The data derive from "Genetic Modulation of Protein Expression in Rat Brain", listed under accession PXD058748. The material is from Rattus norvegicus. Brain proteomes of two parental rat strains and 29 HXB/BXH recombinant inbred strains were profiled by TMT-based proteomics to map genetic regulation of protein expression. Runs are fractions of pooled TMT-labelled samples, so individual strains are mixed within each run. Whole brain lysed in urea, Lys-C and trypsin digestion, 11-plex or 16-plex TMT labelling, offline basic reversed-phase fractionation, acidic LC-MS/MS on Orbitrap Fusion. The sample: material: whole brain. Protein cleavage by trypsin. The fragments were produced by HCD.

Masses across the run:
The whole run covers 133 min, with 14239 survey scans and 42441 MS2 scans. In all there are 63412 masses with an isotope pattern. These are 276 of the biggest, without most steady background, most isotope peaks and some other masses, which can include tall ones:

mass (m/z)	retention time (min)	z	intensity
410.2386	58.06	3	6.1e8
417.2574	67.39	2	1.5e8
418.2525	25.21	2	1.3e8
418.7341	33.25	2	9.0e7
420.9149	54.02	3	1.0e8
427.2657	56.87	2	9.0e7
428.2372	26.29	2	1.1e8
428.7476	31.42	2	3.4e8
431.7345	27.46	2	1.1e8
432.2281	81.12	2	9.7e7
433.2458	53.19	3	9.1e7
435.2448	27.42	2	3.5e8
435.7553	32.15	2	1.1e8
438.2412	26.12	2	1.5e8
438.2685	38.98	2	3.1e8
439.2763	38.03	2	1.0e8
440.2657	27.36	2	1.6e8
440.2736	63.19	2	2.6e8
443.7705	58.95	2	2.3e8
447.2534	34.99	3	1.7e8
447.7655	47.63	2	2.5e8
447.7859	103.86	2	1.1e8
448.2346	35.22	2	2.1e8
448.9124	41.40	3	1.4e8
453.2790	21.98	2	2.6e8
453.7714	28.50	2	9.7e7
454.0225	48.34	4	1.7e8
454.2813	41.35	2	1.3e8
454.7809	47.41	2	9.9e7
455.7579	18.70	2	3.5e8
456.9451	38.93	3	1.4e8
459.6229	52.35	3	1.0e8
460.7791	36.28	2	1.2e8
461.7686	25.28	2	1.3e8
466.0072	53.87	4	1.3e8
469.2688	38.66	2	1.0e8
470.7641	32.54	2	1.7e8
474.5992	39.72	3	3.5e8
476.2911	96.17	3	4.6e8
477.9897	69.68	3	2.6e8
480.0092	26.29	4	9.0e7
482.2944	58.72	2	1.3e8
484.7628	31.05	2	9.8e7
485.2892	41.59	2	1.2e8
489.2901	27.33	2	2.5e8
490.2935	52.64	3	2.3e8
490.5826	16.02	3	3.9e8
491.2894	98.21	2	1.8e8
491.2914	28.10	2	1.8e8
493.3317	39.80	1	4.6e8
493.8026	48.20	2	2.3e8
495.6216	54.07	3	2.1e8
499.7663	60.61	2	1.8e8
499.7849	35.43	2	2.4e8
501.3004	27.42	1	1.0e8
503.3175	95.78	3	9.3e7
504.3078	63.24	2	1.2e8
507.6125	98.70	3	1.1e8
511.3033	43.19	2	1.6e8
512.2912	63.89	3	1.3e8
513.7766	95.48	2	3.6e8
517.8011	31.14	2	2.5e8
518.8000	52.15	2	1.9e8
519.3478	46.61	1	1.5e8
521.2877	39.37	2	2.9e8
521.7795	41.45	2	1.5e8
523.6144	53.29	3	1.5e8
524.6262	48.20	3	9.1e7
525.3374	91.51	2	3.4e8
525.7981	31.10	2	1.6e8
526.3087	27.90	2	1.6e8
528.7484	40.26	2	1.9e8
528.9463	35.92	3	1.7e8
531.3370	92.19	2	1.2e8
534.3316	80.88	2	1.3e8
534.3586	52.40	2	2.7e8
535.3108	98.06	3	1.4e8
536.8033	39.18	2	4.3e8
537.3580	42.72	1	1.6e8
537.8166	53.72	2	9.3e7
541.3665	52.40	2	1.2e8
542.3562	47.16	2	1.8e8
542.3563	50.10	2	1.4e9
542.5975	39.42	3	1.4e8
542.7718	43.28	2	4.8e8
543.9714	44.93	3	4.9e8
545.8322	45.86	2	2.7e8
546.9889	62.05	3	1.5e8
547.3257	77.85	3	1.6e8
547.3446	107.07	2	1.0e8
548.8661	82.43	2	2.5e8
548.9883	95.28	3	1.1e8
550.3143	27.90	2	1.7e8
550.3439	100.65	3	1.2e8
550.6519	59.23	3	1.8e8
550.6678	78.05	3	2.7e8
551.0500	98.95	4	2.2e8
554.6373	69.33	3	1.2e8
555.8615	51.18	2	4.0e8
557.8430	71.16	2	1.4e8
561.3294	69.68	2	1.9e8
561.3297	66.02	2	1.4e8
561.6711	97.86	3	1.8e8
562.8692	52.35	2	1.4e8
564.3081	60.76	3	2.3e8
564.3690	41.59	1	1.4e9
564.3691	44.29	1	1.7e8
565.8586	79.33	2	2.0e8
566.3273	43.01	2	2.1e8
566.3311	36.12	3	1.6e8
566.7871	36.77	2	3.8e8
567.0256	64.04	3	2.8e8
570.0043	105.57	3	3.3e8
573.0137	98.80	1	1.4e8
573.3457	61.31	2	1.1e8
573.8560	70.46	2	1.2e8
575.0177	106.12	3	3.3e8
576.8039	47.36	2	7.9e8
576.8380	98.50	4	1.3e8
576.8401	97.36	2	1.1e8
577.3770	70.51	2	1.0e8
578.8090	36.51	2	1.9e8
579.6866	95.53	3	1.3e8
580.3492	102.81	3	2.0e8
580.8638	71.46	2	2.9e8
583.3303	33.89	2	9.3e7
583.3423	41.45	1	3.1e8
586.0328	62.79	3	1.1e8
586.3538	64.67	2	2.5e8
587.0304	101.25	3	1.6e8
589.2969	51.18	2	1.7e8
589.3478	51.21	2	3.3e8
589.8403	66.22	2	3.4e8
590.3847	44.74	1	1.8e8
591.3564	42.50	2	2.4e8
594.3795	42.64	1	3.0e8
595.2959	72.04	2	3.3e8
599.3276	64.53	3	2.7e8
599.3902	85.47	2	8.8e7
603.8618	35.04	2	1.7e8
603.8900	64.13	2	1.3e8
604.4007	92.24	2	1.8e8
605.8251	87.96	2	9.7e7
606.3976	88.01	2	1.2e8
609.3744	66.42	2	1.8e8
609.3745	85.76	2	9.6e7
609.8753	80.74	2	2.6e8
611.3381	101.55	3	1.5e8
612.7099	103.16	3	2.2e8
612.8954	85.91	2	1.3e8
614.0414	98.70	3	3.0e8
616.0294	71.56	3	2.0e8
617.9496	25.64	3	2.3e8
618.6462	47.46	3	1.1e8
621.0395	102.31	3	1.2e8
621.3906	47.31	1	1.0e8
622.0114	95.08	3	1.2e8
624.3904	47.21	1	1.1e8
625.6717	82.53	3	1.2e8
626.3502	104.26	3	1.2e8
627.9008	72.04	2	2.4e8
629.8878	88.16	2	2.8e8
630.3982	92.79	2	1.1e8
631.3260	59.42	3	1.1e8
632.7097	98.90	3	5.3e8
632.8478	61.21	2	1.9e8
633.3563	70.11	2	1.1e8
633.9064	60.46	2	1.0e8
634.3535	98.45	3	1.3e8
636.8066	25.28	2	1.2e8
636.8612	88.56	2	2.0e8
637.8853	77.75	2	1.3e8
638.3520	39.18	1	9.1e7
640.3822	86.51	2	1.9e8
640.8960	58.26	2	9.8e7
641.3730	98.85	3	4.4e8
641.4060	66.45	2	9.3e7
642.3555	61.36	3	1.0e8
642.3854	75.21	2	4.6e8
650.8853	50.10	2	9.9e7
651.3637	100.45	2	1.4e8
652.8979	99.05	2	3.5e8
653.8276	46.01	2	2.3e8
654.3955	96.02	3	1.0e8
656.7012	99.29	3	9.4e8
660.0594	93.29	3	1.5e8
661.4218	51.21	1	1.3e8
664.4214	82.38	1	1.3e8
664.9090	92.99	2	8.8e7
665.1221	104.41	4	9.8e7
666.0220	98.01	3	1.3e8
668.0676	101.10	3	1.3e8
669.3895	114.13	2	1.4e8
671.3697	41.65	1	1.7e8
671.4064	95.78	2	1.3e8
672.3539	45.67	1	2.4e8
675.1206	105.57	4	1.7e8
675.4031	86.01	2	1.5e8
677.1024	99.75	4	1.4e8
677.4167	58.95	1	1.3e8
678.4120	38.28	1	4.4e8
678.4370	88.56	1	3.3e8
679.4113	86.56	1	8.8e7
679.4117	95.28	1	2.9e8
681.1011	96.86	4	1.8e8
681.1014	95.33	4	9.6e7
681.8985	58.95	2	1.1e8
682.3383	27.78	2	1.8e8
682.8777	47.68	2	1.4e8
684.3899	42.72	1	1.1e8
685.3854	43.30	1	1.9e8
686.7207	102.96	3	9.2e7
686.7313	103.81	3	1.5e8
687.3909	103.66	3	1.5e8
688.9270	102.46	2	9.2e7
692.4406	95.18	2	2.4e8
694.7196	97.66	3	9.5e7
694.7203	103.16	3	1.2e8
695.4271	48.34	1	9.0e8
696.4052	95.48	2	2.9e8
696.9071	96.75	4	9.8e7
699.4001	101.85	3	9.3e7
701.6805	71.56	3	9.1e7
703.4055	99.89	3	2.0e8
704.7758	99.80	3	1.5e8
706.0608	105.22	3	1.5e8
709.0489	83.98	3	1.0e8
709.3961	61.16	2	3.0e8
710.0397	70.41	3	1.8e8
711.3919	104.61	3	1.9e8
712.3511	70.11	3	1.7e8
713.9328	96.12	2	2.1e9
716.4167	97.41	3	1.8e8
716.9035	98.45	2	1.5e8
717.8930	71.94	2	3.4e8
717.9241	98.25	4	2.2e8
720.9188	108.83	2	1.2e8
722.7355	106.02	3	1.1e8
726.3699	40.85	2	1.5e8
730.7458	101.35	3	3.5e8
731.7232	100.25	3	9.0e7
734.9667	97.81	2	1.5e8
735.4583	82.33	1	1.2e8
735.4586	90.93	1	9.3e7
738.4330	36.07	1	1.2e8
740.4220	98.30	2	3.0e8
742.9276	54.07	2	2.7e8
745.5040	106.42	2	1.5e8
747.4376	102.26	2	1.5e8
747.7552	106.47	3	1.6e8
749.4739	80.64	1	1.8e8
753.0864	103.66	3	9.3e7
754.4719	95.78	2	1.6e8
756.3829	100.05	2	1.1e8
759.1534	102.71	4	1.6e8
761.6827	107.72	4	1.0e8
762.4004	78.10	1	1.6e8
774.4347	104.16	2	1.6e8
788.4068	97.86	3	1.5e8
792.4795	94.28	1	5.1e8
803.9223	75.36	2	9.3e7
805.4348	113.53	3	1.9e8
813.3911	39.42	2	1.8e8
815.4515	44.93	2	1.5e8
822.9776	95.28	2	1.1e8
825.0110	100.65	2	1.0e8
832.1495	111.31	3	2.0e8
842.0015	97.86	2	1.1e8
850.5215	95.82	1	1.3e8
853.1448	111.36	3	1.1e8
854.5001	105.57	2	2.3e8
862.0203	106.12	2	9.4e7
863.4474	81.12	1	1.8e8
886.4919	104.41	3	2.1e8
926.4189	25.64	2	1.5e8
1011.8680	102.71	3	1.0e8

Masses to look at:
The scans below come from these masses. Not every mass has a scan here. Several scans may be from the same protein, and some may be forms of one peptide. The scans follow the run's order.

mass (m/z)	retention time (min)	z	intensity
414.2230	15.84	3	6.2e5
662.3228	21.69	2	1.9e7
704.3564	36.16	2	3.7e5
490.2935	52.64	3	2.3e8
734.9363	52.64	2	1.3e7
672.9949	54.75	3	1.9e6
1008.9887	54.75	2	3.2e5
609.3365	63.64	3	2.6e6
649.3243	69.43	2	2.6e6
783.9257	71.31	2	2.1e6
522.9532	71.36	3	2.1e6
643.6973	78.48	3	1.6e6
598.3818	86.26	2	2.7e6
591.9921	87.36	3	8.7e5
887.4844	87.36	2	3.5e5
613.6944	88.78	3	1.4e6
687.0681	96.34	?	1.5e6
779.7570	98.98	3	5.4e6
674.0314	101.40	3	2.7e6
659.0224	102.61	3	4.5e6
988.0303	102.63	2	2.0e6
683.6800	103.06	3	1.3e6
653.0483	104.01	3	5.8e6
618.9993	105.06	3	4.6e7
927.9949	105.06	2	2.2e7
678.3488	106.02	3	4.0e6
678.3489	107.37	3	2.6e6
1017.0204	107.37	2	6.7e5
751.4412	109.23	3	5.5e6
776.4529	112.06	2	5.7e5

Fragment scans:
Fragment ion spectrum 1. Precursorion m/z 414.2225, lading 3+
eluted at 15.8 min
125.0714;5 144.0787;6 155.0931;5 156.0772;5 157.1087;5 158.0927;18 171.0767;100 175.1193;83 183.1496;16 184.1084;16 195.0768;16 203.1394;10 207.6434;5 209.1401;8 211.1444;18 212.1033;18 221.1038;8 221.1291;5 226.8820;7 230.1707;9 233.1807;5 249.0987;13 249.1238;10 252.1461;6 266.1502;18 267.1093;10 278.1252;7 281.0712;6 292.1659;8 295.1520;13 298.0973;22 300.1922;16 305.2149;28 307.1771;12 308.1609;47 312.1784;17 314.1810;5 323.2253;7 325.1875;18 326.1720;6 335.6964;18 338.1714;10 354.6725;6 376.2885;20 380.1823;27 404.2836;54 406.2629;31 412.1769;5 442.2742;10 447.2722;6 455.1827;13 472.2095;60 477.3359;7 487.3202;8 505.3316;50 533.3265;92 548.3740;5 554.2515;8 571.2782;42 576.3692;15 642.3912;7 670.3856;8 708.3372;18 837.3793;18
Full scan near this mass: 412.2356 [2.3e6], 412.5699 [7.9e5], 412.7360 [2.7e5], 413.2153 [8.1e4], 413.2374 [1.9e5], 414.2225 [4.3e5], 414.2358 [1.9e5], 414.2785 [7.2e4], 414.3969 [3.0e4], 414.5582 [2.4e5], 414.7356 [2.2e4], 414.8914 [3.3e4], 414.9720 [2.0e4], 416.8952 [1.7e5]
Putative IDs:
1. [TMTpro]-VEHVC[Carbamidomethyl]HR: 0.99
Ion assignments: 157.1087 [y1-18] | 158.0927 [y1-17] | 175.1193 [y1] | 249.0987 [EH-18 internal] | 267.1093 [EH internal] | 295.1520 [y2-17] | 298.0973 [C[Carbamidomethyl]H internal] | 305.2149 [cleaved tag] | 312.1784 [y2] | 335.6964 [b3^2] | 354.6725 [y5^2] | 376.2885 [a1] | 404.2836 [b1] | 455.1827 [y3-17] | 472.2095 [y3] | 505.3316 [a2] | 533.3265 [b2] | 554.2515 [y4-17] | 571.2782 [y4] | 642.3912 [a3] | 670.3856 [b3] | 708.3372 [y5] | 837.3793 [y6]

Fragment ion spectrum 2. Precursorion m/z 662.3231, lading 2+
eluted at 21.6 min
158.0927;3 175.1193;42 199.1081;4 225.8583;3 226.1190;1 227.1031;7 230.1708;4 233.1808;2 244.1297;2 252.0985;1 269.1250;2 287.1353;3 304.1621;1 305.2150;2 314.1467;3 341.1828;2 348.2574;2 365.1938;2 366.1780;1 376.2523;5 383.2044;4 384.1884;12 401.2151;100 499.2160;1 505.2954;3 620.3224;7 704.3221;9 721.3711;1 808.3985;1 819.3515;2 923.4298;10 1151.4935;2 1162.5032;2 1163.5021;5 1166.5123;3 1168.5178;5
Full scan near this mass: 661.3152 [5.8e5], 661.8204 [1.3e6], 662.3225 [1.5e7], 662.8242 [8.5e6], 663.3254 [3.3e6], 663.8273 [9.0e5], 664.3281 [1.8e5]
Putative IDs:
1. [TMTpro]-AEDTSDPER: 0.99
Ion assignments: 158.0927 [y1-17] | 175.1193 [y1] | 199.1081 [PE-28 internal] | 227.1031 [PE internal] | 287.1353 [y2-17] | 304.1621 [y2] | 305.2150 [cleaved tag] | 348.2574 [a1] | 376.2523 [b1] | 383.2044 [y3-18] | 384.1884 [y3-17] | 401.2151 [y3] | 499.2160 [y4-17] | 505.2954 [b2] | 620.3224 [b3] | 704.3221 [y6] | 721.3711 [b4] | 808.3985 [b5] | 819.3515 [y7] | 923.4298 [b6]

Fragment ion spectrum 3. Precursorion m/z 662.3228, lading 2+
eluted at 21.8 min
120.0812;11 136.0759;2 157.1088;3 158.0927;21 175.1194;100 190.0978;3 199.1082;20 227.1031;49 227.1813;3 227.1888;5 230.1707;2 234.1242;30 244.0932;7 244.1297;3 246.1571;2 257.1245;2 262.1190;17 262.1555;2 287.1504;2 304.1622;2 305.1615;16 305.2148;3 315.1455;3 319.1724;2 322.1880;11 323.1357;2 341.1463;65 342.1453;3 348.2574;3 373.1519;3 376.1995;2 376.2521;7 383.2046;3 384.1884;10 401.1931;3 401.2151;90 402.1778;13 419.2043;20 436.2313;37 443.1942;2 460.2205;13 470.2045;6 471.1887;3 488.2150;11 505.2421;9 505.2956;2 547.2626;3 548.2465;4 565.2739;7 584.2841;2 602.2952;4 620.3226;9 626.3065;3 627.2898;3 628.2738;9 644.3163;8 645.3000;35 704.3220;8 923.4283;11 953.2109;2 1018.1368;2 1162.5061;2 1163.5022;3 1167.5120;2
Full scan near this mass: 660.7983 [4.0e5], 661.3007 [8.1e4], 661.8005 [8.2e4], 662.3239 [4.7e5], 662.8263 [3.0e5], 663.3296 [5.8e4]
Same precursor as scan 2 and at about the same time. Shared peaks include that scan's b1, b2, b3, b6, y1, y2, y3 and y6.
Putative IDs:
1. [TMTpro]-AEDTSDPER: 0.95
Ion assignments: 157.1088 [y1-18] | 158.0927 [y1-17] | 175.1194 [y1] | 304.1622 [y2] | 305.2148 [cleaved tag] | 348.2574 [a1] | 376.2521 [b1] | 383.2046 [y3-18] | 384.1884 [y3-17] | 401.2151 [y3] | 505.2956 [b2] | 620.3226 [b3] | 704.3220 [y6] | 923.4283 [b6]

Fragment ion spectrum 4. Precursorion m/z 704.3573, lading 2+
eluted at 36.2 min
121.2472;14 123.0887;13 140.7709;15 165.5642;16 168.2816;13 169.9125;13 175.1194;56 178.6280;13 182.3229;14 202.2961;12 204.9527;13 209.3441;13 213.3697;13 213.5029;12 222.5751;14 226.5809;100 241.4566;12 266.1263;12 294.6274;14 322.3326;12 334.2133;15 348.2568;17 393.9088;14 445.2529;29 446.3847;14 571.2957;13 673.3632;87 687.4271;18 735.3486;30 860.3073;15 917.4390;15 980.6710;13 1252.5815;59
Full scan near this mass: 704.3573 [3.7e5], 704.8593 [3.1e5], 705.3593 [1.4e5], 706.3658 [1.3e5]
Putative IDs:
1. [TMTpro]-ADEDVEAAQR: 0.60
Ion assignments: 175.1194 [y1] | 348.2568 [a1] | 445.2529 [y4] | 673.3632 [y6] | 735.3486 [b4] | 917.4390 [y8]

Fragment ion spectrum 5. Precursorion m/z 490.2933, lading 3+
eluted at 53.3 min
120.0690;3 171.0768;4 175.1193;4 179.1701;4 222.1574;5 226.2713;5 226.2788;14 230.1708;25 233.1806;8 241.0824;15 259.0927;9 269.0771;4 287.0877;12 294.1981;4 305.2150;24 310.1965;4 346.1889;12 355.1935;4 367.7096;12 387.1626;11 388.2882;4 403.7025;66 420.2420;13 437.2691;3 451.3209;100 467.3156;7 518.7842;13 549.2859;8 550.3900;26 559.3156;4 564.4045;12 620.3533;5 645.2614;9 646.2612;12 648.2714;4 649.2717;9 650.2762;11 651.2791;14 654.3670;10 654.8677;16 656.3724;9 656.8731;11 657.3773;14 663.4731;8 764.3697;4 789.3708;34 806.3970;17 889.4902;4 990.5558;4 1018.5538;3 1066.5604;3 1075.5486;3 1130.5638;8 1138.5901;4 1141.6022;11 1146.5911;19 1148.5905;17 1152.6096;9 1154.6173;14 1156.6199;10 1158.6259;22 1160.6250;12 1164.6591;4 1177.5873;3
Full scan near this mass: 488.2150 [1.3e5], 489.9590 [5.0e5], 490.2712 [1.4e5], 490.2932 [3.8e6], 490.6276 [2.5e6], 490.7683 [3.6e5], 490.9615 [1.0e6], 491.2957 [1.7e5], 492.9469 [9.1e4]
Putative IDs:
1. [TMTpro]-DRDDIVK[TMTpro]: 0.99
Ion assignments: 305.2150 [cleaved tag] | 346.1889 [b3^2] | 387.1626 [RDD internal] | 403.7025 [b4^2] | 420.2420 [b1] | 451.3209 [y1] | 550.3900 [y2] | 559.3156 [b2-17] | 663.4731 [y3] | 789.3708 [b4-17] | 806.3970 [b4] | 990.5558 [a6] | 1018.5538 [b6]

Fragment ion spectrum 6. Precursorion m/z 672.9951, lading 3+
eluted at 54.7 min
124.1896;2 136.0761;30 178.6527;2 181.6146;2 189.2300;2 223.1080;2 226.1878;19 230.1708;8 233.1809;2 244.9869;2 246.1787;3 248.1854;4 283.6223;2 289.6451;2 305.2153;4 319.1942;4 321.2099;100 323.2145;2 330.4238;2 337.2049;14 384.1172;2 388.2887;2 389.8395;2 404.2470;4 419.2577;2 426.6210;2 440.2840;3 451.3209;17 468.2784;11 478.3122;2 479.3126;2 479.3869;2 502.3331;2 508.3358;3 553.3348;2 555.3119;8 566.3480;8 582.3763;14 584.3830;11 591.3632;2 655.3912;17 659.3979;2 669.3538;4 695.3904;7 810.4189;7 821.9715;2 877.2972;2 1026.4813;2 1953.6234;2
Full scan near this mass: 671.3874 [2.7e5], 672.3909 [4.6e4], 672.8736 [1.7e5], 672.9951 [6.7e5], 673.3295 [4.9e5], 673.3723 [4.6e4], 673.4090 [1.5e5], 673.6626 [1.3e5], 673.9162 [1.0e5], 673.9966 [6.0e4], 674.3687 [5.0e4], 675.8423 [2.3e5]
Putative IDs:
1. [TMTpro]-YSNSSGGSYDEDK[TMTpro]: 0.99
Ion assignments: 136.0761 [immonium Y] | 305.2153 [cleaved tag] | 440.2840 [a1] | 451.3209 [y1] | 468.2784 [b1] | 555.3119 [b2] | 566.3480 [y2] | 669.3538 [b3] | 695.3904 [y3] | 810.4189 [y4] | 1026.4813 [b8-18]

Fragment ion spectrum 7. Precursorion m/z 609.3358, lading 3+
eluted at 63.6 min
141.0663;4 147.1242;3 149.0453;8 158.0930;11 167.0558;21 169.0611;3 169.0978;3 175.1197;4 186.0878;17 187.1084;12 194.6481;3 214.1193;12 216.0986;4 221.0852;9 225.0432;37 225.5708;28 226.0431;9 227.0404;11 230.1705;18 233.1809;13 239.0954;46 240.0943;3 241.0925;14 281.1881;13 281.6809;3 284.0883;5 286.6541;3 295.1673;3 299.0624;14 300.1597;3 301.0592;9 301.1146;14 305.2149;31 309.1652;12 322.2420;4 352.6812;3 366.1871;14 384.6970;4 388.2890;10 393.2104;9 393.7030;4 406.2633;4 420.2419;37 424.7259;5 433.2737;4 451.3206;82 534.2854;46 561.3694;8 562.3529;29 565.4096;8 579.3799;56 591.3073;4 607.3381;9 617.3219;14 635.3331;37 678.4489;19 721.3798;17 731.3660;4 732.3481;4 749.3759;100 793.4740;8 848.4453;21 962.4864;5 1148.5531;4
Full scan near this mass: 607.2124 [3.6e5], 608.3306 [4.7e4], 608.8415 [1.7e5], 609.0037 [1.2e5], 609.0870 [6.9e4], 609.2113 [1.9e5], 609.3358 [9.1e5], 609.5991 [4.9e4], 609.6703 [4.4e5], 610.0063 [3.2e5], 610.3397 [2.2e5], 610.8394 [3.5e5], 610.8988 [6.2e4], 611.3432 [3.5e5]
Putative IDs:
1. [TMTpro]-DNTNVNADVQK[TMTpro]: 0.99
Ion assignments: 158.0930 [NA-28 internal] | 186.0878 [NA internal] | 214.1193 [NV internal] | 216.0986 [NT internal] | 281.6809 [y2-17^2] | 301.1146 [NAD internal] | 305.2149 [cleaved tag] | 420.2419 [b1] | 451.3206 [y1] | 534.2854 [b2] | 561.3694 [y2-18] | 562.3529 [y2-17] | 579.3799 [y2] | 607.3381 [a3] | 617.3219 [b3-18] | 635.3331 [b3] | 678.4489 [y3] | 721.3798 [a4] | 731.3660 [b4-18] | 732.3481 [b4-17] | 749.3759 [b4] | 793.4740 [y4] | 848.4453 [b5] | 962.4864 [b6] | 1148.5531 [b8]

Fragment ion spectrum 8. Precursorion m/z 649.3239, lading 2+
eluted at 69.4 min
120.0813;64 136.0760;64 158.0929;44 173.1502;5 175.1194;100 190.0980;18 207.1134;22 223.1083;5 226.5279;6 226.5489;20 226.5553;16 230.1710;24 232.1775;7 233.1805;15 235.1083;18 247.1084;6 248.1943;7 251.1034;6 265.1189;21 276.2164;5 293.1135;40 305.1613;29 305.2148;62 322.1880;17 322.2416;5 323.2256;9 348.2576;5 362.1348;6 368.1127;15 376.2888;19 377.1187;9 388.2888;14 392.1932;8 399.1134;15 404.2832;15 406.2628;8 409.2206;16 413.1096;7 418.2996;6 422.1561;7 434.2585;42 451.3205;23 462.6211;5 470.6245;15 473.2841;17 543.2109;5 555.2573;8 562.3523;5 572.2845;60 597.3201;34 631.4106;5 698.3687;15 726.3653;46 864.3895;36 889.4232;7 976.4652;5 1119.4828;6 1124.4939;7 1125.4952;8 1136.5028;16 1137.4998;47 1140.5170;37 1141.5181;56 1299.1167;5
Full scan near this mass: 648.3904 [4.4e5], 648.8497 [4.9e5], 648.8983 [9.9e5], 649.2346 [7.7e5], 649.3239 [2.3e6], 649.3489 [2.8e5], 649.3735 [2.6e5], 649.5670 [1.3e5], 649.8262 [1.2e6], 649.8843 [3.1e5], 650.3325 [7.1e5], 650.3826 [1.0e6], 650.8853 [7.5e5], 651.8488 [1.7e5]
Putative IDs:
1. [TMTpro]-EYEYSFR: 0.99
Ion assignments: 120.0813 [immonium F] | 136.0760 [immonium Y] | 158.0929 [y1-17] | 175.1194 [y1] | 207.1134 [SF-28 internal] | 223.1083 [YS-28 internal] | 235.1083 [SF internal] | 251.1034 [YS internal] | 265.1189 [YE-28 internal] | 293.1135 [YE internal] | 305.1613 [y2-17] | 305.2148 [cleaved tag] | 322.1880 [y2] | 392.1932 [y3-17] | 406.2628 [a1] | 409.2206 [y3] | 434.2585 [b1] | 543.2109 [YEYS internal] | 555.2573 [y4-17] | 572.2845 [y4] | 597.3201 [b2] | 698.3687 [a3] | 726.3653 [b3] | 864.3895 [y6] | 889.4232 [b4] | 976.4652 [b5]

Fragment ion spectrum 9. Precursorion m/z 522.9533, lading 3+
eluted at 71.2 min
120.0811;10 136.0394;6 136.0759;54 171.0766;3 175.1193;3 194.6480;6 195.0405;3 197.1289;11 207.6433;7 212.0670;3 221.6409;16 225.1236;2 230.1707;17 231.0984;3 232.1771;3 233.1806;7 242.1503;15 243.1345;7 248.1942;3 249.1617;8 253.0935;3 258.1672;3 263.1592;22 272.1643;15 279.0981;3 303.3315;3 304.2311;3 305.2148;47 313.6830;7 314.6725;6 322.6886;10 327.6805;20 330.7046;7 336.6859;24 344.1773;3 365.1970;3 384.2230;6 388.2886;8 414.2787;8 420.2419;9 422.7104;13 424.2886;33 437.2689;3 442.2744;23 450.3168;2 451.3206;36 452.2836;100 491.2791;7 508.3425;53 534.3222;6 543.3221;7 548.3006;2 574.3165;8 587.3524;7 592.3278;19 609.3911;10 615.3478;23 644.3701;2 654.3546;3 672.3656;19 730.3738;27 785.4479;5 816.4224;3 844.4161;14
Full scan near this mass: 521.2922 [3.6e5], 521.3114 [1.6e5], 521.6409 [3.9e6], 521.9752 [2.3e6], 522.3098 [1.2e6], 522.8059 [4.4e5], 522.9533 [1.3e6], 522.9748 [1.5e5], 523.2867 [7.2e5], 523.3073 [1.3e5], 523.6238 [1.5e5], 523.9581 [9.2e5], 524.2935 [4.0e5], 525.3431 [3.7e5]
Putative IDs:
1. [TMTpro]-FYDNNTGK[TMTpro]: 0.99
Ion assignments: 120.0811 [immonium F] | 136.0759 [immonium Y] | 279.0981 [YD internal] | 305.2148 [cleaved tag] | 424.2886 [a1] | 451.3206 [y1] | 452.2836 [b1] | 508.3425 [y2] | 587.3524 [a2] | 609.3911 [y3] | 615.3478 [b2] | 730.3738 [b3] | 816.4224 [a4] | 844.4161 [b4]

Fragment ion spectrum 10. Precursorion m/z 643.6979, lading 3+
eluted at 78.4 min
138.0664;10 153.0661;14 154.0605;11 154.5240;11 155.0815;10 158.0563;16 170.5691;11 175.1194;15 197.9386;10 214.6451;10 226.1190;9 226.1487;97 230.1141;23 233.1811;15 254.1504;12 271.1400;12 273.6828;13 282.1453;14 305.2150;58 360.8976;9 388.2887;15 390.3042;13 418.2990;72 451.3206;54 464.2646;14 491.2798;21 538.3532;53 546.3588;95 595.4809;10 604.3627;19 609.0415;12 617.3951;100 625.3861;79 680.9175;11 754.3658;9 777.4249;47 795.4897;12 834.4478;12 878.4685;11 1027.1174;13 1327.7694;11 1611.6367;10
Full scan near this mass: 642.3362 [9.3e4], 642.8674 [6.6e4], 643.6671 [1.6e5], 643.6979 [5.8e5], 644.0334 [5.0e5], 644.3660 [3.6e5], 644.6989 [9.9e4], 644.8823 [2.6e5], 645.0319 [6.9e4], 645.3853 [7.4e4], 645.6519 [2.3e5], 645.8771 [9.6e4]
Putative IDs:
1. [TMTpro]-IQAC[Carbamidomethyl]TQQGLSSK[TMTpro]: 0.99
Ion assignments: 230.1141 [TQ internal] | 305.2150 [cleaved tag] | 390.3042 [a1] | 418.2990 [b1] | 451.3206 [y1] | 538.3532 [y2] | 546.3588 [b2] | 617.3951 [b3] | 625.3861 [y3] | 777.4249 [b4] | 795.4897 [y5] | 878.4685 [b5]

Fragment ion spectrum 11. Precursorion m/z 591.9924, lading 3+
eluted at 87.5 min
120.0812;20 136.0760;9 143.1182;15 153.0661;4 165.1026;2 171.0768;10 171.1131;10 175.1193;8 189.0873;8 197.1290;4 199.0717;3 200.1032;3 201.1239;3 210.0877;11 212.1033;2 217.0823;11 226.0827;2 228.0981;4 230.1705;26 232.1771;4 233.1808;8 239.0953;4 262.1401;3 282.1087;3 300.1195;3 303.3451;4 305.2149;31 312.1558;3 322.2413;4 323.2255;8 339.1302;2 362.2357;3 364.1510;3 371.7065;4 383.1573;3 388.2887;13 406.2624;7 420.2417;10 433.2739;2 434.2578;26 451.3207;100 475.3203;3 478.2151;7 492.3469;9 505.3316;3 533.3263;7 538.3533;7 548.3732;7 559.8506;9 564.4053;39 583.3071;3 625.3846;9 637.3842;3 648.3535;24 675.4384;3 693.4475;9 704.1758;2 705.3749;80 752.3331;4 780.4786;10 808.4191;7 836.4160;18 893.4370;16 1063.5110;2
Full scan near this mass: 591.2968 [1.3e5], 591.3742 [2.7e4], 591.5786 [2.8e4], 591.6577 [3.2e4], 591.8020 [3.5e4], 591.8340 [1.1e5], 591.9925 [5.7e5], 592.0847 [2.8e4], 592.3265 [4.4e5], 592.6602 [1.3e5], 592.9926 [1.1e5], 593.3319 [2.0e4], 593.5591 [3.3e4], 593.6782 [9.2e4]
Putative IDs:
1. [TMTpro]-EVDGMGTSEIK[TMTpro]: 0.99
Ion assignments: 171.0768 [TS-18 internal] | 189.0873 [TS internal] | 199.0717 [SE-18 internal] | 217.0823 [SE internal] | 305.2149 [cleaved tag] | 406.2624 [a1] | 434.2578 [b1] | 451.3207 [y1] | 505.3316 [a2] | 533.3263 [b2] | 564.4053 [y2] | 648.3535 [b3] | 675.4384 [y3-18] | 693.4475 [y3] | 705.3749 [b4] | 780.4786 [y4] | 808.4191 [a5] | 836.4160 [b5] | 893.4370 [b6] | 1063.5110 [b8-18]

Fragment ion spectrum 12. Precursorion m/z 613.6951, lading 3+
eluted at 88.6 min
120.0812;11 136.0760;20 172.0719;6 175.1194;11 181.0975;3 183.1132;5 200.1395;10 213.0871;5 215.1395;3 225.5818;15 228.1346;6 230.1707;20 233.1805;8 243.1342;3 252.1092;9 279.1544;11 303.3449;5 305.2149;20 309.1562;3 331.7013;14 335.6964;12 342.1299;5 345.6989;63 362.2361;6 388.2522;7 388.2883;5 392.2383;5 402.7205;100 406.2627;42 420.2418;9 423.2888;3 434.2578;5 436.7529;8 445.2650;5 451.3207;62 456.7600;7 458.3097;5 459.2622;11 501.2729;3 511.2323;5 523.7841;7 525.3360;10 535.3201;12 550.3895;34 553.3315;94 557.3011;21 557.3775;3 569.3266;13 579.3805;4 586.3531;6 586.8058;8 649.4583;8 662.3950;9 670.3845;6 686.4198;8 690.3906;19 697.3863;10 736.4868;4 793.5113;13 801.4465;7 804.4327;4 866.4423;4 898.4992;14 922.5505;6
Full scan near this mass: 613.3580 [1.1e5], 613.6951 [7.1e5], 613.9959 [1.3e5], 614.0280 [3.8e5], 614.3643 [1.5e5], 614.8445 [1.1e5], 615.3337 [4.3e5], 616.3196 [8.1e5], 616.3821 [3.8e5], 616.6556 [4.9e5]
Putative IDs:
1. [TMTpro]-TFHNLEGSVVK[TMTpro]: 0.99
Ion assignments: 120.0812 [immonium F] | 200.1395 [NL-28 internal] | 215.1395 [LE-28 internal] | 228.1346 [NL internal] | 243.1342 [LE internal] | 252.1092 [HN internal] | 305.2149 [cleaved tag] | 345.6989 [b3^2] | 388.2522 [y5-18^2] | 402.7205 [b4^2] | 406.2627 [b1] | 451.3207 [y1] | 459.2622 [b5^2] | 523.7841 [b6^2] | 525.3360 [a2] | 535.3201 [b2-18] | 550.3895 [y2] | 553.3315 [b2] | 586.8058 [b8-18^2] | 649.4583 [y3] | 662.3950 [a3] | 690.3906 [b3] | 736.4868 [y4] | 793.5113 [y5] | 804.4327 [b4] | 922.5505 [y6]

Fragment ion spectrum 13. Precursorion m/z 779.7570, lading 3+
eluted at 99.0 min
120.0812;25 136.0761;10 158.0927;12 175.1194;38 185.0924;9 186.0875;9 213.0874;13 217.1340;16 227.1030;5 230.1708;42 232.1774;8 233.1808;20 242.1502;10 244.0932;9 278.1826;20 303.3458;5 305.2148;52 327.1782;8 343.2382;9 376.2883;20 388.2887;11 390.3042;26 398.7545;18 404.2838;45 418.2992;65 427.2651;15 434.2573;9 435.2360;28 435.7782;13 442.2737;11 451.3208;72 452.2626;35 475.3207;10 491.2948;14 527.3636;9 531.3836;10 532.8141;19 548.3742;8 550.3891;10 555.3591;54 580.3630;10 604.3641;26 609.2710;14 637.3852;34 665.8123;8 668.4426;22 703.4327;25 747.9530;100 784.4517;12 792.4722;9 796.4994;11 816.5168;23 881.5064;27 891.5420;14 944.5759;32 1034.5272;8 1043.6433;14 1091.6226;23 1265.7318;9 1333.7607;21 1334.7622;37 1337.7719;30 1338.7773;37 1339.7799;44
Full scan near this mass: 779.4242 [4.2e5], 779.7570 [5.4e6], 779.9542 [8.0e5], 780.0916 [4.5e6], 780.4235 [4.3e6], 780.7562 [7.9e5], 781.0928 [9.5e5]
Putative IDs:
1. [TMTpro]-LHLQGQTMQDPFGEK[TMTpro]: 0.99
Ion assignments: 120.0812 [immonium F] | 278.1826 [b2^2] | 305.2148 [cleaved tag] | 390.3042 [a1] | 398.7545 [b4^2] | 418.2992 [b1] | 427.2651 [b5^2] | 451.3208 [y1] | 491.2948 [b6^2] | 527.3636 [a2] | 532.8141 [b7-18^2] | 555.3591 [b2] | 580.3630 [y2] | 637.3852 [y3] | 668.4426 [b3] | 784.4517 [y4] | 796.4994 [b4] | 881.5064 [y5]

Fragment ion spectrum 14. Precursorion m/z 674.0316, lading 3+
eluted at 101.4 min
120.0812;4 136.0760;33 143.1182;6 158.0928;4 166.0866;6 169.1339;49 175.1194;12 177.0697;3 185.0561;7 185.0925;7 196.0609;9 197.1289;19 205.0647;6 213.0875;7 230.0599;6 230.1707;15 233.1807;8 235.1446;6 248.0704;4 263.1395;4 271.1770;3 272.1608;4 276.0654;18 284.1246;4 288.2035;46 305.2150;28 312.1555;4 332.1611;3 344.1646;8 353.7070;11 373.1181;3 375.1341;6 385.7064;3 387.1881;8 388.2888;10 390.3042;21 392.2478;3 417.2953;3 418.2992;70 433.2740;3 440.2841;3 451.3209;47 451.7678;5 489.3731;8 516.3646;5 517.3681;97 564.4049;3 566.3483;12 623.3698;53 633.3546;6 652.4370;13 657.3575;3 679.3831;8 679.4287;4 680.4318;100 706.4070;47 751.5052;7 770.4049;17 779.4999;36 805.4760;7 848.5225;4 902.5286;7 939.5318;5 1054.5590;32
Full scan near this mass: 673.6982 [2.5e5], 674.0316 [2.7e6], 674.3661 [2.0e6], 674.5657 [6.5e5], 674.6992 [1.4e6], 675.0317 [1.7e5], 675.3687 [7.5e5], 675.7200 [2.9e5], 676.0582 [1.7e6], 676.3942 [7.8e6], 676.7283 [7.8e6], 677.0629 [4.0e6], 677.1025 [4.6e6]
Putative IDs:
1. [TMTpro]-LVYVC[Carbamidomethyl]DPVM[Oxidation]GDK[TMTpro]: 0.99
Ion assignments: 136.0760 [immonium Y] | 169.1339 [PV-28 internal] | 177.0697 [M[Oxidation]G-28 internal] | 185.0925 [DP-28 internal] | 197.1289 [PV internal] | 205.0647 [M[Oxidation]G internal] | 213.0875 [DP internal] | 235.1446 [VY-28 internal] | 248.0704 [C[Carbamidomethyl]D-28 internal] | 263.1395 [VY internal] | 276.0654 [C[Carbamidomethyl]D internal] | 305.2150 [cleaved tag] | 312.1555 [DPV internal] | 344.1646 [PVM[Oxidation] internal] | 353.7070 [y4-64^2] | 373.1181 [C[Carbamidomethyl]DP internal] | 375.1341 [VC[Carbamidomethyl]D internal] | 385.7064 [y4^2] | 390.3042 [a1] | 418.2992 [b1] | 451.3209 [y1] | 489.3731 [a2] | 517.3681 [b2] | 566.3483 [y2] | 623.3698 [y3] | 652.4370 [a3] | 680.4318 [b3] | 706.4070 [y4-64] | 751.5052 [a4] | 770.4049 [y4] | 779.4999 [b4] | 805.4760 [y5-64] | 902.5286 [y6-64] | 939.5318 [b5] | 1054.5590 [b6]

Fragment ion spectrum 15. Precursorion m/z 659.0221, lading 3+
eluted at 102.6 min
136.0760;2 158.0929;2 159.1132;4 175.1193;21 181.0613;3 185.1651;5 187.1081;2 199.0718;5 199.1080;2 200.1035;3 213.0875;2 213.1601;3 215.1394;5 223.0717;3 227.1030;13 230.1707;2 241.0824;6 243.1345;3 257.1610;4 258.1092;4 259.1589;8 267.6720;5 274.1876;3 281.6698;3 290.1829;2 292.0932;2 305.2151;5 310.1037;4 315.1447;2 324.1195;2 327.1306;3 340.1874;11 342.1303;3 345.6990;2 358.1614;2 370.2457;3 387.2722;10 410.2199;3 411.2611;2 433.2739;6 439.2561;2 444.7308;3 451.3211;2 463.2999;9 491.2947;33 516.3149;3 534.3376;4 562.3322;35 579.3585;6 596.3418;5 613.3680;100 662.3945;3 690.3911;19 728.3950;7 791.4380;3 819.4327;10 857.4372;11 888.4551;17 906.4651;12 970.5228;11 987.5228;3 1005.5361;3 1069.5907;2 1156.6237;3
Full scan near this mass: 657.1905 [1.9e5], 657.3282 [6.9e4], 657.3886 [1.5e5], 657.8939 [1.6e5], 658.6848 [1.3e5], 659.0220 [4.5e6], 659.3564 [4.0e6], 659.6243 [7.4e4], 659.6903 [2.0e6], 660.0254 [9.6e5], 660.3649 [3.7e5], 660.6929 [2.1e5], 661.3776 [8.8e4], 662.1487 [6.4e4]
Putative IDs:
1. [TMTpro]-WAQESVIEDPELVR: 0.99
Ion assignments: 158.0929 [y1-17] | 159.1132 [SV-28 internal] | 175.1193 [y1] | 185.1651 [VI-28 internal] | 187.1081 [SV internal] | 199.1080 [PE-28 internal] | 200.1035 [AQ internal] | 213.0875 [DP internal] | 213.1601 [VI internal] | 215.1394 [IE-28 internal] | 227.1030 [PE internal] | 243.1345 [IE internal] | 257.1610 [y2-17] | 258.1092 [QE internal] | 274.1876 [y2] | 305.2151 [cleaved tag] | 324.1195 [EDP-18 internal] | 340.1874 [PEL internal] | 342.1303 [EDP internal] | 358.1614 [IED internal] | 370.2457 [y3-17] | 387.2722 [y3] | 439.2561 [PELV internal] | 463.2999 [a1] | 491.2947 [b1] | 516.3149 [y4] | 534.3376 [a2] | 562.3322 [b2] | 596.3418 [y5-17] | 613.3680 [y5] | 662.3945 [a3] | 690.3911 [b3] | 728.3950 [y6] | 791.4380 [a4] | 819.4327 [b4] | 857.4372 [y7] | 888.4551 [b5-18] | 906.4651 [b5] | 970.5228 [y8] | 987.5228 [b6-18] | 1005.5361 [b6] | 1069.5907 [y9] | 1156.6237 [y10]

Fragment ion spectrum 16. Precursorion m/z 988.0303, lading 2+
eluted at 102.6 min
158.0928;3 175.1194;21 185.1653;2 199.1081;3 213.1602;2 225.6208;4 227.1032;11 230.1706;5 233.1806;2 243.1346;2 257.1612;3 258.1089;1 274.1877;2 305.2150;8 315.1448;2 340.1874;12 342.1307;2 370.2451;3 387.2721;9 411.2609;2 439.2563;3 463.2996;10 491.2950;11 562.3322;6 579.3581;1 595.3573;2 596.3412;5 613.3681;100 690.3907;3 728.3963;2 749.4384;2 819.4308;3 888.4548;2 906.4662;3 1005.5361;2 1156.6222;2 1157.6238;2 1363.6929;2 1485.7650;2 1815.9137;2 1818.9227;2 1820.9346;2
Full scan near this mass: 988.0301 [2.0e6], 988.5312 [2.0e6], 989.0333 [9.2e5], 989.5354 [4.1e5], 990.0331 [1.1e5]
Same neutral mass as scan 15, in a different charge state and at about the same time. Shared peaks include that scan's b5, b6, y1, y2, y3, y5, y6 and y10.
Putative IDs:
1. [TMTpro]-WAQESVIEDPELVR: 0.99
Ion assignments: 158.0928 [y1-17] | 175.1194 [y1] | 185.1653 [VI-28 internal] | 199.1081 [PE-28 internal] | 213.1602 [VI internal] | 227.1032 [PE internal] | 243.1346 [IE internal] | 257.1612 [y2-17] | 258.1089 [QE internal] | 274.1877 [y2] | 305.2150 [cleaved tag] | 340.1874 [PEL internal] | 342.1307 [EDP internal] | 370.2451 [y3-17] | 387.2721 [y3] | 439.2563 [PELV internal] | 463.2996 [a1] | 491.2950 [b1] | 562.3322 [b2] | 595.3573 [y5-18] | 596.3412 [y5-17] | 613.3681 [y5] | 690.3907 [b3] | 728.3963 [y6] | 819.4308 [b4] | 888.4548 [b5-18] | 906.4662 [b5] | 1005.5361 [b6] | 1156.6222 [y10] | 1157.6238 [y10 iso1]

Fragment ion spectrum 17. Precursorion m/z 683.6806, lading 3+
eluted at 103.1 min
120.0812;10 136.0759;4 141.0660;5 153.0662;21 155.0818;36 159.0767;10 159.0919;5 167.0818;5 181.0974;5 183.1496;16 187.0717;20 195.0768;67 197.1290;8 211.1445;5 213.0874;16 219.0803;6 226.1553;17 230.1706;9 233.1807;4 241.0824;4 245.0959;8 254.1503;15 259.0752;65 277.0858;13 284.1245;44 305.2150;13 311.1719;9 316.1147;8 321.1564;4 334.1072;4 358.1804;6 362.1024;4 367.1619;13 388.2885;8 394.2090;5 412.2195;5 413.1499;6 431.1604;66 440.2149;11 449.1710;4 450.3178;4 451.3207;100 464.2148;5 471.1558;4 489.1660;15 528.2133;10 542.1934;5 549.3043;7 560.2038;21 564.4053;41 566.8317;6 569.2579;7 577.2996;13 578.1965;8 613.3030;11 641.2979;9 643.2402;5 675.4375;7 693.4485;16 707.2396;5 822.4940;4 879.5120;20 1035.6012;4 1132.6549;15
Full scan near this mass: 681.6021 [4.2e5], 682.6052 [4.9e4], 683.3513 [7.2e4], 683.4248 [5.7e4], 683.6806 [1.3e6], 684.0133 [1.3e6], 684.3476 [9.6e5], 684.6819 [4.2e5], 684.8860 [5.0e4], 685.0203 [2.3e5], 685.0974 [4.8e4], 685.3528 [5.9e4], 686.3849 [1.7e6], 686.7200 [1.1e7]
Putative IDs:
1. [Acetyl]-SM[Oxidation]PDAM[Oxidation]PLPGVGEELK[TMTpro]: 0.99
Ion assignments: 213.0874 [b2-64] | 254.1503 [PGV internal] | 259.0752 [b2-18] | 277.0858 [b2] | 284.1245 [PDA internal] | 305.2150 [cleaved tag] | 311.1719 [PGVG internal] | 316.1147 [GEE internal] | 334.1072 [DAM[Oxidation] internal] | 358.1804 [M[Oxidation]PL internal] | 431.1604 [M[Oxidation]PDA internal] | 440.2149 [PGVGE internal] | 451.3207 [y1] | 471.1558 [b4-18] | 489.1660 [b4] | 528.2133 [PDAM[Oxidation]P internal] | 542.1934 [b5-18] | 560.2038 [b5] | 564.4053 [y2] | 566.8317 [y8^2] | 569.2579 [PGVGEE internal] | 641.2979 [PDAM[Oxidation]PL internal] | 643.2402 [b6-64] | 675.4375 [y3-18] | 693.4485 [y3] | 707.2396 [b6] | 822.4940 [y4] | 879.5120 [y5] | 1035.6012 [y7] | 1132.6549 [y8]

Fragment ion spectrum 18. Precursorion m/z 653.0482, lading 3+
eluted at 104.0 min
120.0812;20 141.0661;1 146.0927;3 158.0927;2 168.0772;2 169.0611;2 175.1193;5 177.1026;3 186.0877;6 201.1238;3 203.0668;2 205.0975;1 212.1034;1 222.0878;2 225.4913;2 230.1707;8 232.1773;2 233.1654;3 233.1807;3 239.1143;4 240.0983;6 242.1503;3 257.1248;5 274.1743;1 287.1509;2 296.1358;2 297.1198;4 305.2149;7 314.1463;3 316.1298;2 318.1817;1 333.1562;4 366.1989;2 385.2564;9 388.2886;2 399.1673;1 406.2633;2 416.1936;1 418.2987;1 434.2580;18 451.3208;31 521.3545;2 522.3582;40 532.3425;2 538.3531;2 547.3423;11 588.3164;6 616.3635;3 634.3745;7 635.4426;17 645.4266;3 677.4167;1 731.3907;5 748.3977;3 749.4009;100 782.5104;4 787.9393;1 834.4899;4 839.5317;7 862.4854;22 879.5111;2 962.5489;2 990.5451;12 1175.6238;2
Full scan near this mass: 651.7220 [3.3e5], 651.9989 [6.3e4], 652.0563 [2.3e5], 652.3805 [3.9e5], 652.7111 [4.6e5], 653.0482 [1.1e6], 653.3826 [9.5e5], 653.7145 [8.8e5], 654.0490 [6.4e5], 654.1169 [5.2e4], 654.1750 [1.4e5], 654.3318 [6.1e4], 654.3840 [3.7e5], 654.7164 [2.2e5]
Putative IDs:
1. [TMTpro]-ELSDIQQGFLAK[TMTpro]: 0.99
Ion assignments: 120.0812 [immonium F] | 158.0927 [QG-28 internal] | 177.1026 [GF-28 internal] | 186.0877 [QG internal] | 201.1238 [LS internal] | 203.0668 [SD internal] | 205.0975 [GF internal] | 242.1503 [IQ internal] | 257.1248 [QQ internal] | 305.2149 [cleaved tag] | 314.1463 [QQG internal] | 318.1817 [GFL internal] | 333.1562 [QGF internal] | 406.2633 [a1] | 434.2580 [b1] | 451.3208 [y1] | 522.3582 [y2] | 547.3423 [b2] | 616.3635 [b3-18] | 634.3745 [b3] | 635.4426 [y3] | 731.3907 [b4-18] | 749.4009 [b4] | 782.5104 [y4] | 834.4899 [a5] | 839.5317 [y5] | 862.4854 [b5] | 962.5489 [a6] | 990.5451 [b6] | 1175.6238 [b8]

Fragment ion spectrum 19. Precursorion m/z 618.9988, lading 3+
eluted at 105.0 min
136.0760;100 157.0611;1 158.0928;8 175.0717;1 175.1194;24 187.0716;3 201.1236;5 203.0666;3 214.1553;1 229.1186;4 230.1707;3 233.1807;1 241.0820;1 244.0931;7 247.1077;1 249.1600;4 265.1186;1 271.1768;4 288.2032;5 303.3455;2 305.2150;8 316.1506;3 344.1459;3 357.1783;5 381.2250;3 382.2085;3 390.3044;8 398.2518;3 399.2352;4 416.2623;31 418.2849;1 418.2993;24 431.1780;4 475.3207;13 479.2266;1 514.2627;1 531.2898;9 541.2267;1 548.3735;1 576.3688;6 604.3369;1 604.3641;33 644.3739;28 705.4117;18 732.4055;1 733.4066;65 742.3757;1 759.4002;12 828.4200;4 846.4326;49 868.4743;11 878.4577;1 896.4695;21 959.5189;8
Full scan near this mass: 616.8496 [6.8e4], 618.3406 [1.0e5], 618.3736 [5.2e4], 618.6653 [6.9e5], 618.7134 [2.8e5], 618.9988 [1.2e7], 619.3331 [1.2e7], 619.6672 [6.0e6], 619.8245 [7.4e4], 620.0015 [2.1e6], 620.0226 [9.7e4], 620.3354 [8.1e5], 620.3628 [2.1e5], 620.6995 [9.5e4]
Putative IDs:
1. [TMTpro]-IGEEYISDLDQLR: 0.99
Ion assignments: 136.0760 [immonium Y] | 158.0928 [y1-17] | 175.0717 [SD-28 internal] | 175.1194 [y1] | 187.0716 [GE internal] | 201.1236 [IS internal] | 203.0666 [SD internal] | 229.1186 [DL internal] | 244.0931 [DQ internal] | 271.1768 [y2-17] | 288.2032 [y2] | 305.2150 [cleaved tag] | 316.1506 [ISD internal] | 344.1459 [DLD internal] | 357.1783 [LDQ internal] | 390.3044 [a1] | 398.2518 [y3-18] | 399.2352 [y3-17] | 416.2623 [y3] | 418.2993 [b1] | 431.1780 [SDLD internal] | 475.3207 [b2] | 514.2627 [y4-17] | 531.2898 [y4] | 576.3688 [a3] | 604.3641 [b3] | 644.3739 [y5] | 705.4117 [a4] | 733.4066 [b4] | 742.3757 [y6-17] | 759.4002 [y6] | 828.4200 [y7-18] | 846.4326 [y7] | 868.4743 [a5] | 878.4577 [b5-18] | 896.4695 [b5] | 959.5189 [y8]

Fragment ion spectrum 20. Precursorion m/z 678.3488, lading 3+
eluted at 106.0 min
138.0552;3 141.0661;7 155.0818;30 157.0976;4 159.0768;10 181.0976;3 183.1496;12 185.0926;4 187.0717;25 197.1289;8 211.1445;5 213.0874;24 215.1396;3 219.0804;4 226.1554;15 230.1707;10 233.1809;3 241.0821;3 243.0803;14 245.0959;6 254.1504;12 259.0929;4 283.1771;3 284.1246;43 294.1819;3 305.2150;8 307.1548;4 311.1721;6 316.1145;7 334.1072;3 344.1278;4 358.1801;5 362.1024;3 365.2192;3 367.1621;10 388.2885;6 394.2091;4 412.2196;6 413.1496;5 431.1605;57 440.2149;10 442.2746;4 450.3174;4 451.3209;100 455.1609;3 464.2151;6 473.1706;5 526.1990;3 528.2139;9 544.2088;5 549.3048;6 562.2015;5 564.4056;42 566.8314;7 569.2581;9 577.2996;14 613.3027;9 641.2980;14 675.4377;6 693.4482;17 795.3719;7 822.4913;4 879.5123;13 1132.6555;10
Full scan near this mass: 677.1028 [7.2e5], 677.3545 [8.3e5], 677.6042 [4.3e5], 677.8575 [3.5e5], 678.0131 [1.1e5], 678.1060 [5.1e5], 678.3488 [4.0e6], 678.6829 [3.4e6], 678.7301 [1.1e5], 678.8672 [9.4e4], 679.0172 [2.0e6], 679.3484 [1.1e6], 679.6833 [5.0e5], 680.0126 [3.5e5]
Compared with scan 17, the neutral mass is about 16.00 Da lighter. The peaks in common include that scan's y1, y2, y3, y4, y5, y8 and y8^2. Moved by the same mass: scan 17's b4 to 473.1706, b5 to 544.2088.
Putative IDs:
1. [Acetyl]-SMPDAM[Oxidation]PLPGVGEELK[TMTpro]: 0.99
Ion assignments: 243.0803 [b2-18] | 254.1504 [PGV internal] | 284.1246 [PDA internal] | 305.2150 [cleaved tag] | 311.1721 [PGVG internal] | 316.1145 [GEE internal] | 334.1072 [DAM[Oxidation] internal] | 344.1278 [MPD internal] | 358.1801 [M[Oxidation]PL internal] | 365.2192 [PLPG internal] | 431.1605 [PDAM[Oxidation] internal] | 440.2149 [PGVGE internal] | 451.3209 [y1] | 455.1609 [b4-18] | 473.1706 [b4] | 526.1990 [b5-18] | 528.2139 [PDAM[Oxidation]P internal] | 544.2088 [b5] | 564.4056 [y2] | 566.8314 [y8^2] | 569.2581 [PGVGEE internal] | 641.2980 [PDAM[Oxidation]PL internal] | 675.4377 [y3-18] | 693.4482 [y3] | 822.4913 [y4] | 879.5123 [y5] | 1132.6555 [y8]

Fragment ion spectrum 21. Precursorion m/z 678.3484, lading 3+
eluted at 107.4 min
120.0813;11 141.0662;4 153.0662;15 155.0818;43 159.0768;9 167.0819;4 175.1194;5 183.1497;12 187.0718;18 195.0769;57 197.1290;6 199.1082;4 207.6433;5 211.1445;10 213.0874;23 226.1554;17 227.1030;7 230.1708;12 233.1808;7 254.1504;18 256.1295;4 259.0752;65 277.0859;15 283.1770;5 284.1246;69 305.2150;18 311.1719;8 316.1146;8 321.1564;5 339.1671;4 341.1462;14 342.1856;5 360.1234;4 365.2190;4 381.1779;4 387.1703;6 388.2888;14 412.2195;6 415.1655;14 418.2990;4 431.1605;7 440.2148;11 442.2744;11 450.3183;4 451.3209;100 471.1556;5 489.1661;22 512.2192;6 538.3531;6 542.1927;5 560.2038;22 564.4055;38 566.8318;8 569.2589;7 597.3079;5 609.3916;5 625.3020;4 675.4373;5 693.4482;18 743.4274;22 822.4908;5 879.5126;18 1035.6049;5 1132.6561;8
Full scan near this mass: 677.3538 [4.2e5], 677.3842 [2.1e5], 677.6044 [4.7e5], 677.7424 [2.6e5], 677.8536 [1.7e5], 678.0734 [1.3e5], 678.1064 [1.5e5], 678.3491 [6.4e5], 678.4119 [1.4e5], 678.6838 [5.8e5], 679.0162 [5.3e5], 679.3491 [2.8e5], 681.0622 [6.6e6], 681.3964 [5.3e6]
Same precursor as scan 20. A modification may sit on another residue here, which would move the fragments between the two sites. Recurring here: that scan's y1, y2, y3, y4, y5, y8 and y8^2.
Putative IDs:
1. [Acetyl]-SM[Oxidation]PDAMPLPGVGEELK[TMTpro]: 0.99
Ion assignments: 213.0874 [b2-64] | 254.1504 [PGV internal] | 259.0752 [b2-18] | 277.0859 [b2] | 284.1246 [PDA internal] | 305.2150 [cleaved tag] | 311.1719 [PGVG internal] | 316.1146 [GEE internal] | 342.1856 [MPL internal] | 360.1234 [M[Oxidation]PD internal] | 365.2190 [PLPG internal] | 415.1655 [PDAM internal] | 431.1605 [M[Oxidation]PDA internal] | 440.2148 [PGVGE internal] | 451.3209 [y1] | 471.1556 [b4-18] | 489.1661 [b4] | 512.2192 [PDAMP internal] | 542.1927 [b5-18] | 560.2038 [b5] | 564.4055 [y2] | 566.8318 [y8^2] | 569.2589 [PGVGEE internal] | 625.3020 [PDAMPL internal] | 675.4373 [y3-18] | 693.4482 [y3] | 822.4908 [y4] | 879.5126 [y5] | 1035.6049 [y7] | 1132.6561 [y8]

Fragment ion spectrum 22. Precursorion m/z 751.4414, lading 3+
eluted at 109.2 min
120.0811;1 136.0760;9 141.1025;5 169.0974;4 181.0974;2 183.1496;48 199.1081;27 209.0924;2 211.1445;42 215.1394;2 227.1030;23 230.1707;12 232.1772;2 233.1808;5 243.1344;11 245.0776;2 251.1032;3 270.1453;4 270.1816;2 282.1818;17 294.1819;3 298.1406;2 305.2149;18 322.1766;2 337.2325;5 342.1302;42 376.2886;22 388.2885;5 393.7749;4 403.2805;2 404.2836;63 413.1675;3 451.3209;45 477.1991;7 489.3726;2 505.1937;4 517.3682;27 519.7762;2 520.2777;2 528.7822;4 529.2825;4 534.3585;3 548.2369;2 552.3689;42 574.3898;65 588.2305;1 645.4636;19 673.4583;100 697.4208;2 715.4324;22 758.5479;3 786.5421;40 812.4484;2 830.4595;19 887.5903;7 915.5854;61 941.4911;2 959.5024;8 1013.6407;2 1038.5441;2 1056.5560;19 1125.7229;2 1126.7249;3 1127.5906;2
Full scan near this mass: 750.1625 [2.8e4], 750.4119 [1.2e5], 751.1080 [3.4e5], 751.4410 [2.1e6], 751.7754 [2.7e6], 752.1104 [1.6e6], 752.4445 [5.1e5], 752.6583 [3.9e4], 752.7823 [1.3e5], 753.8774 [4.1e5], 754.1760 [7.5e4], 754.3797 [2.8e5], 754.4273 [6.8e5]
Putative IDs:
1. [TMTpro]-VIGVLEPLAPEDYTK[TMTpro]: 0.99
Ion assignments: 136.0760 [immonium Y] | 141.1025 [AP-28 internal] | 169.0974 [AP internal] | 183.1496 [PL-28 internal] | 199.1081 [EP-28 internal] | 209.0924 [EP-18 internal] | 211.1445 [PL internal] | 215.1394 [LE-28 internal] | 227.1030 [EP internal] | 243.1344 [LE internal] | 245.0776 [ED internal] | 270.1816 [IGV internal] | 282.1818 [PLA internal] | 298.1406 [APE internal] | 305.2149 [cleaved tag] | 342.1302 [PED internal] | 376.2886 [a1] | 404.2836 [b1] | 413.1675 [APED internal] | 451.3209 [y1] | 489.3726 [a2] | 505.1937 [PEDY internal] | 517.3682 [b2] | 519.7762 [y6-18^2] | 520.2777 [y6-18^2 iso1] | 528.7822 [y6^2] | 529.2825 [y6^2 iso1] | 534.3585 [y2-18] | 552.3689 [y2] | 574.3898 [b3] | 645.4636 [a4] | 673.4583 [b4] | 697.4208 [y3-18] | 715.4324 [y3] | 758.5479 [a5] | 786.5421 [b5] | 812.4484 [y4-18] | 830.4595 [y4] | 887.5903 [a6] | 915.5854 [b6] | 941.4911 [y5-18] | 959.5024 [y5] | 1038.5441 [y6-18] | 1056.5560 [y6] | 1125.7229 [b8] | 1127.5906 [y7]

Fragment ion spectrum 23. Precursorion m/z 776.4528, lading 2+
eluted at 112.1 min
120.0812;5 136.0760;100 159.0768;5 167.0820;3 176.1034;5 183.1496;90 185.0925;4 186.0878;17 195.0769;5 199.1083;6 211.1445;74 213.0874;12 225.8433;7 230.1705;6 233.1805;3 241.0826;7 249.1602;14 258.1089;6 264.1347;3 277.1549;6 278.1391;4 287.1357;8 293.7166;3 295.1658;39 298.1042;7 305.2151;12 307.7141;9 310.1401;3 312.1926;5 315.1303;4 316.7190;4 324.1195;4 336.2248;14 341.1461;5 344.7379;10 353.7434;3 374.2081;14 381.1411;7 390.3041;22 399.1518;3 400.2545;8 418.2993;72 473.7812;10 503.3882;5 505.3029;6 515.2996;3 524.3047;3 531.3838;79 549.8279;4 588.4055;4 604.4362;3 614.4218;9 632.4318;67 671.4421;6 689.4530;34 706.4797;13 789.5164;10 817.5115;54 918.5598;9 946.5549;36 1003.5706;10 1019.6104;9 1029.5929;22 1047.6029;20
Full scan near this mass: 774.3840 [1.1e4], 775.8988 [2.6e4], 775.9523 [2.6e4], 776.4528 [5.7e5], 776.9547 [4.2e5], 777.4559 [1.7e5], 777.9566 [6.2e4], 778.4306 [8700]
Putative IDs:
1. [TMTpro]-LLTGQETPLYI: 0.99
Ion assignments: 136.0760 [immonium Y] | 159.0768 [TG internal] | 183.1496 [PL-28 internal] | 186.0878 [GQ internal] | 199.1083 [TP internal] | 211.1445 [PL internal] | 258.1089 [QE internal] | 277.1549 [y2-18] | 287.1357 [TGQ internal] | 295.1658 [y2] | 305.2151 [cleaved tag] | 312.1926 [TPL internal] | 315.1303 [GQE internal] | 374.2081 [PLY internal] | 390.3041 [a1] | 418.2993 [b1] | 503.3882 [a2] | 505.3029 [y4] | 531.3838 [b2] | 604.4362 [a3] | 614.4218 [b3-18] | 632.4318 [b3] | 671.4421 [b4-18] | 689.4530 [b4] | 789.5164 [a5] | 817.5115 [b5] | 918.5598 [a6] | 946.5549 [b6] | 1019.6104 [a7] | 1029.5929 [b7-18] | 1047.6029 [b7]

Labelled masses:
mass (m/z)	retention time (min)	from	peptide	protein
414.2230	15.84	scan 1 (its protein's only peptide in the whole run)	[TMTpro]-VEHVC[Carbamidomethyl]HR	Drg2 (rests on one peptide)
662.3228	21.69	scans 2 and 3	[TMTpro]-AEDTSDPER	Ryr2
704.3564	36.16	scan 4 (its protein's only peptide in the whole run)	[TMTpro]-ADEDVEAAQR (uncertain)	Def6, if the peptide is right (rests on one peptide)
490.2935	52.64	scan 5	[TMTpro]-DRDDIVK[TMTpro]	Atp2b1
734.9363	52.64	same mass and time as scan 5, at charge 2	[TMTpro]-DRDDIVK[TMTpro]	Atp2b1
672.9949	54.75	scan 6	[TMTpro]-YSNSSGGSYDEDK[TMTpro]	Fry
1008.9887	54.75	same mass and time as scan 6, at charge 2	[TMTpro]-YSNSSGGSYDEDK[TMTpro]	Fry
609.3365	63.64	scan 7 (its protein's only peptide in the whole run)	[TMTpro]-DNTNVNADVQK[TMTpro]	Mib1 (rests on one peptide)
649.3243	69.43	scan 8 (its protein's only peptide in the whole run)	[TMTpro]-EYEYSFR	Mvb12b (rests on one peptide)
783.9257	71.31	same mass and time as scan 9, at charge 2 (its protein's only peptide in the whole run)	[TMTpro]-FYDNNTGK[TMTpro]	Strn (rests on one peptide)
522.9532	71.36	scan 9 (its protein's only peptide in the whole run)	[TMTpro]-FYDNNTGK[TMTpro]	Strn (rests on one peptide)
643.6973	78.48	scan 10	[TMTpro]-IQAC[Carbamidomethyl]TQQGLSSK[TMTpro]	Fry
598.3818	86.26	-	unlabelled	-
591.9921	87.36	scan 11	[TMTpro]-EVDGMGTSEIK[TMTpro]	Ryr2
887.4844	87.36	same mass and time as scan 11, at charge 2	[TMTpro]-EVDGMGTSEIK[TMTpro]	Ryr2
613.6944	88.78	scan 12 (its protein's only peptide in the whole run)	[TMTpro]-TFHNLEGSVVK[TMTpro]	Ermp1 (rests on one peptide)
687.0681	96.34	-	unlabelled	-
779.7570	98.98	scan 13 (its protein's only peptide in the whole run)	[TMTpro]-LHLQGQTMQDPFGEK[TMTpro]	Ube2z (rests on one peptide)
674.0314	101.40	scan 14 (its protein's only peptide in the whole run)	[TMTpro]-LVYVC[Carbamidomethyl]DPVM[Oxidation]GDK[TMTpro]	Pdxk (rests on one peptide)
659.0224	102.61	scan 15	[TMTpro]-WAQESVIEDPELVR	Ryr2
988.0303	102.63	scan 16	[TMTpro]-WAQESVIEDPELVR	Ryr2
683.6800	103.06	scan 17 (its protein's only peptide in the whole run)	[Acetyl]-SM[Oxidation]PDAM[Oxidation]PLPGVGEELK[TMTpro]	Ahcyl1 (rests on one peptide)
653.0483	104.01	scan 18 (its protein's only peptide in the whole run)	[TMTpro]-ELSDIQQGFLAK[TMTpro]	Bag1 (rests on one peptide)
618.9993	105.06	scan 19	[TMTpro]-IGEEYISDLDQLR	Pygm
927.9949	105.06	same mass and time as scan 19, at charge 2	[TMTpro]-IGEEYISDLDQLR	Pygm
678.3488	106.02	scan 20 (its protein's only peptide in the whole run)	[Acetyl]-SMPDAM[Oxidation]PLPGVGEELK[TMTpro]	Ahcyl1 (rests on one peptide)
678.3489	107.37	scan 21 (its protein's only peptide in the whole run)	[Acetyl]-SM[Oxidation]PDAMPLPGVGEELK[TMTpro]	Ahcyl1 (rests on one peptide)
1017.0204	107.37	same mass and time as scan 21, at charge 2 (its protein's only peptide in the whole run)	[Acetyl]-SM[Oxidation]PDAMPLPGVGEELK[TMTpro]	Ahcyl1 (rests on one peptide)
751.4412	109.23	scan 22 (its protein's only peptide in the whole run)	[TMTpro]-VIGVLEPLAPEDYTK[TMTpro]	Gfm1 (rests on one peptide)
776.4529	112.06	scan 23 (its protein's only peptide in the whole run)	[TMTpro]-LLTGQETPLYI	Apba2 (rests on one peptide)

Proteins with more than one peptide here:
- Scans 2, 3, 11, 15 and 16: 3 peptides of Ryanodine receptor 2 (Ryr2, B0LPN4). These scans cover residues 338-348, 2061-2074 and 3530-3538 of its 4955 residues.
- Scans 6 and 10: 2 peptides of FRY microtubule binding protein (Fry, A0A096MKB4). These scans cover residues 1620-1632 and 2050-2061 of its 3056 residues.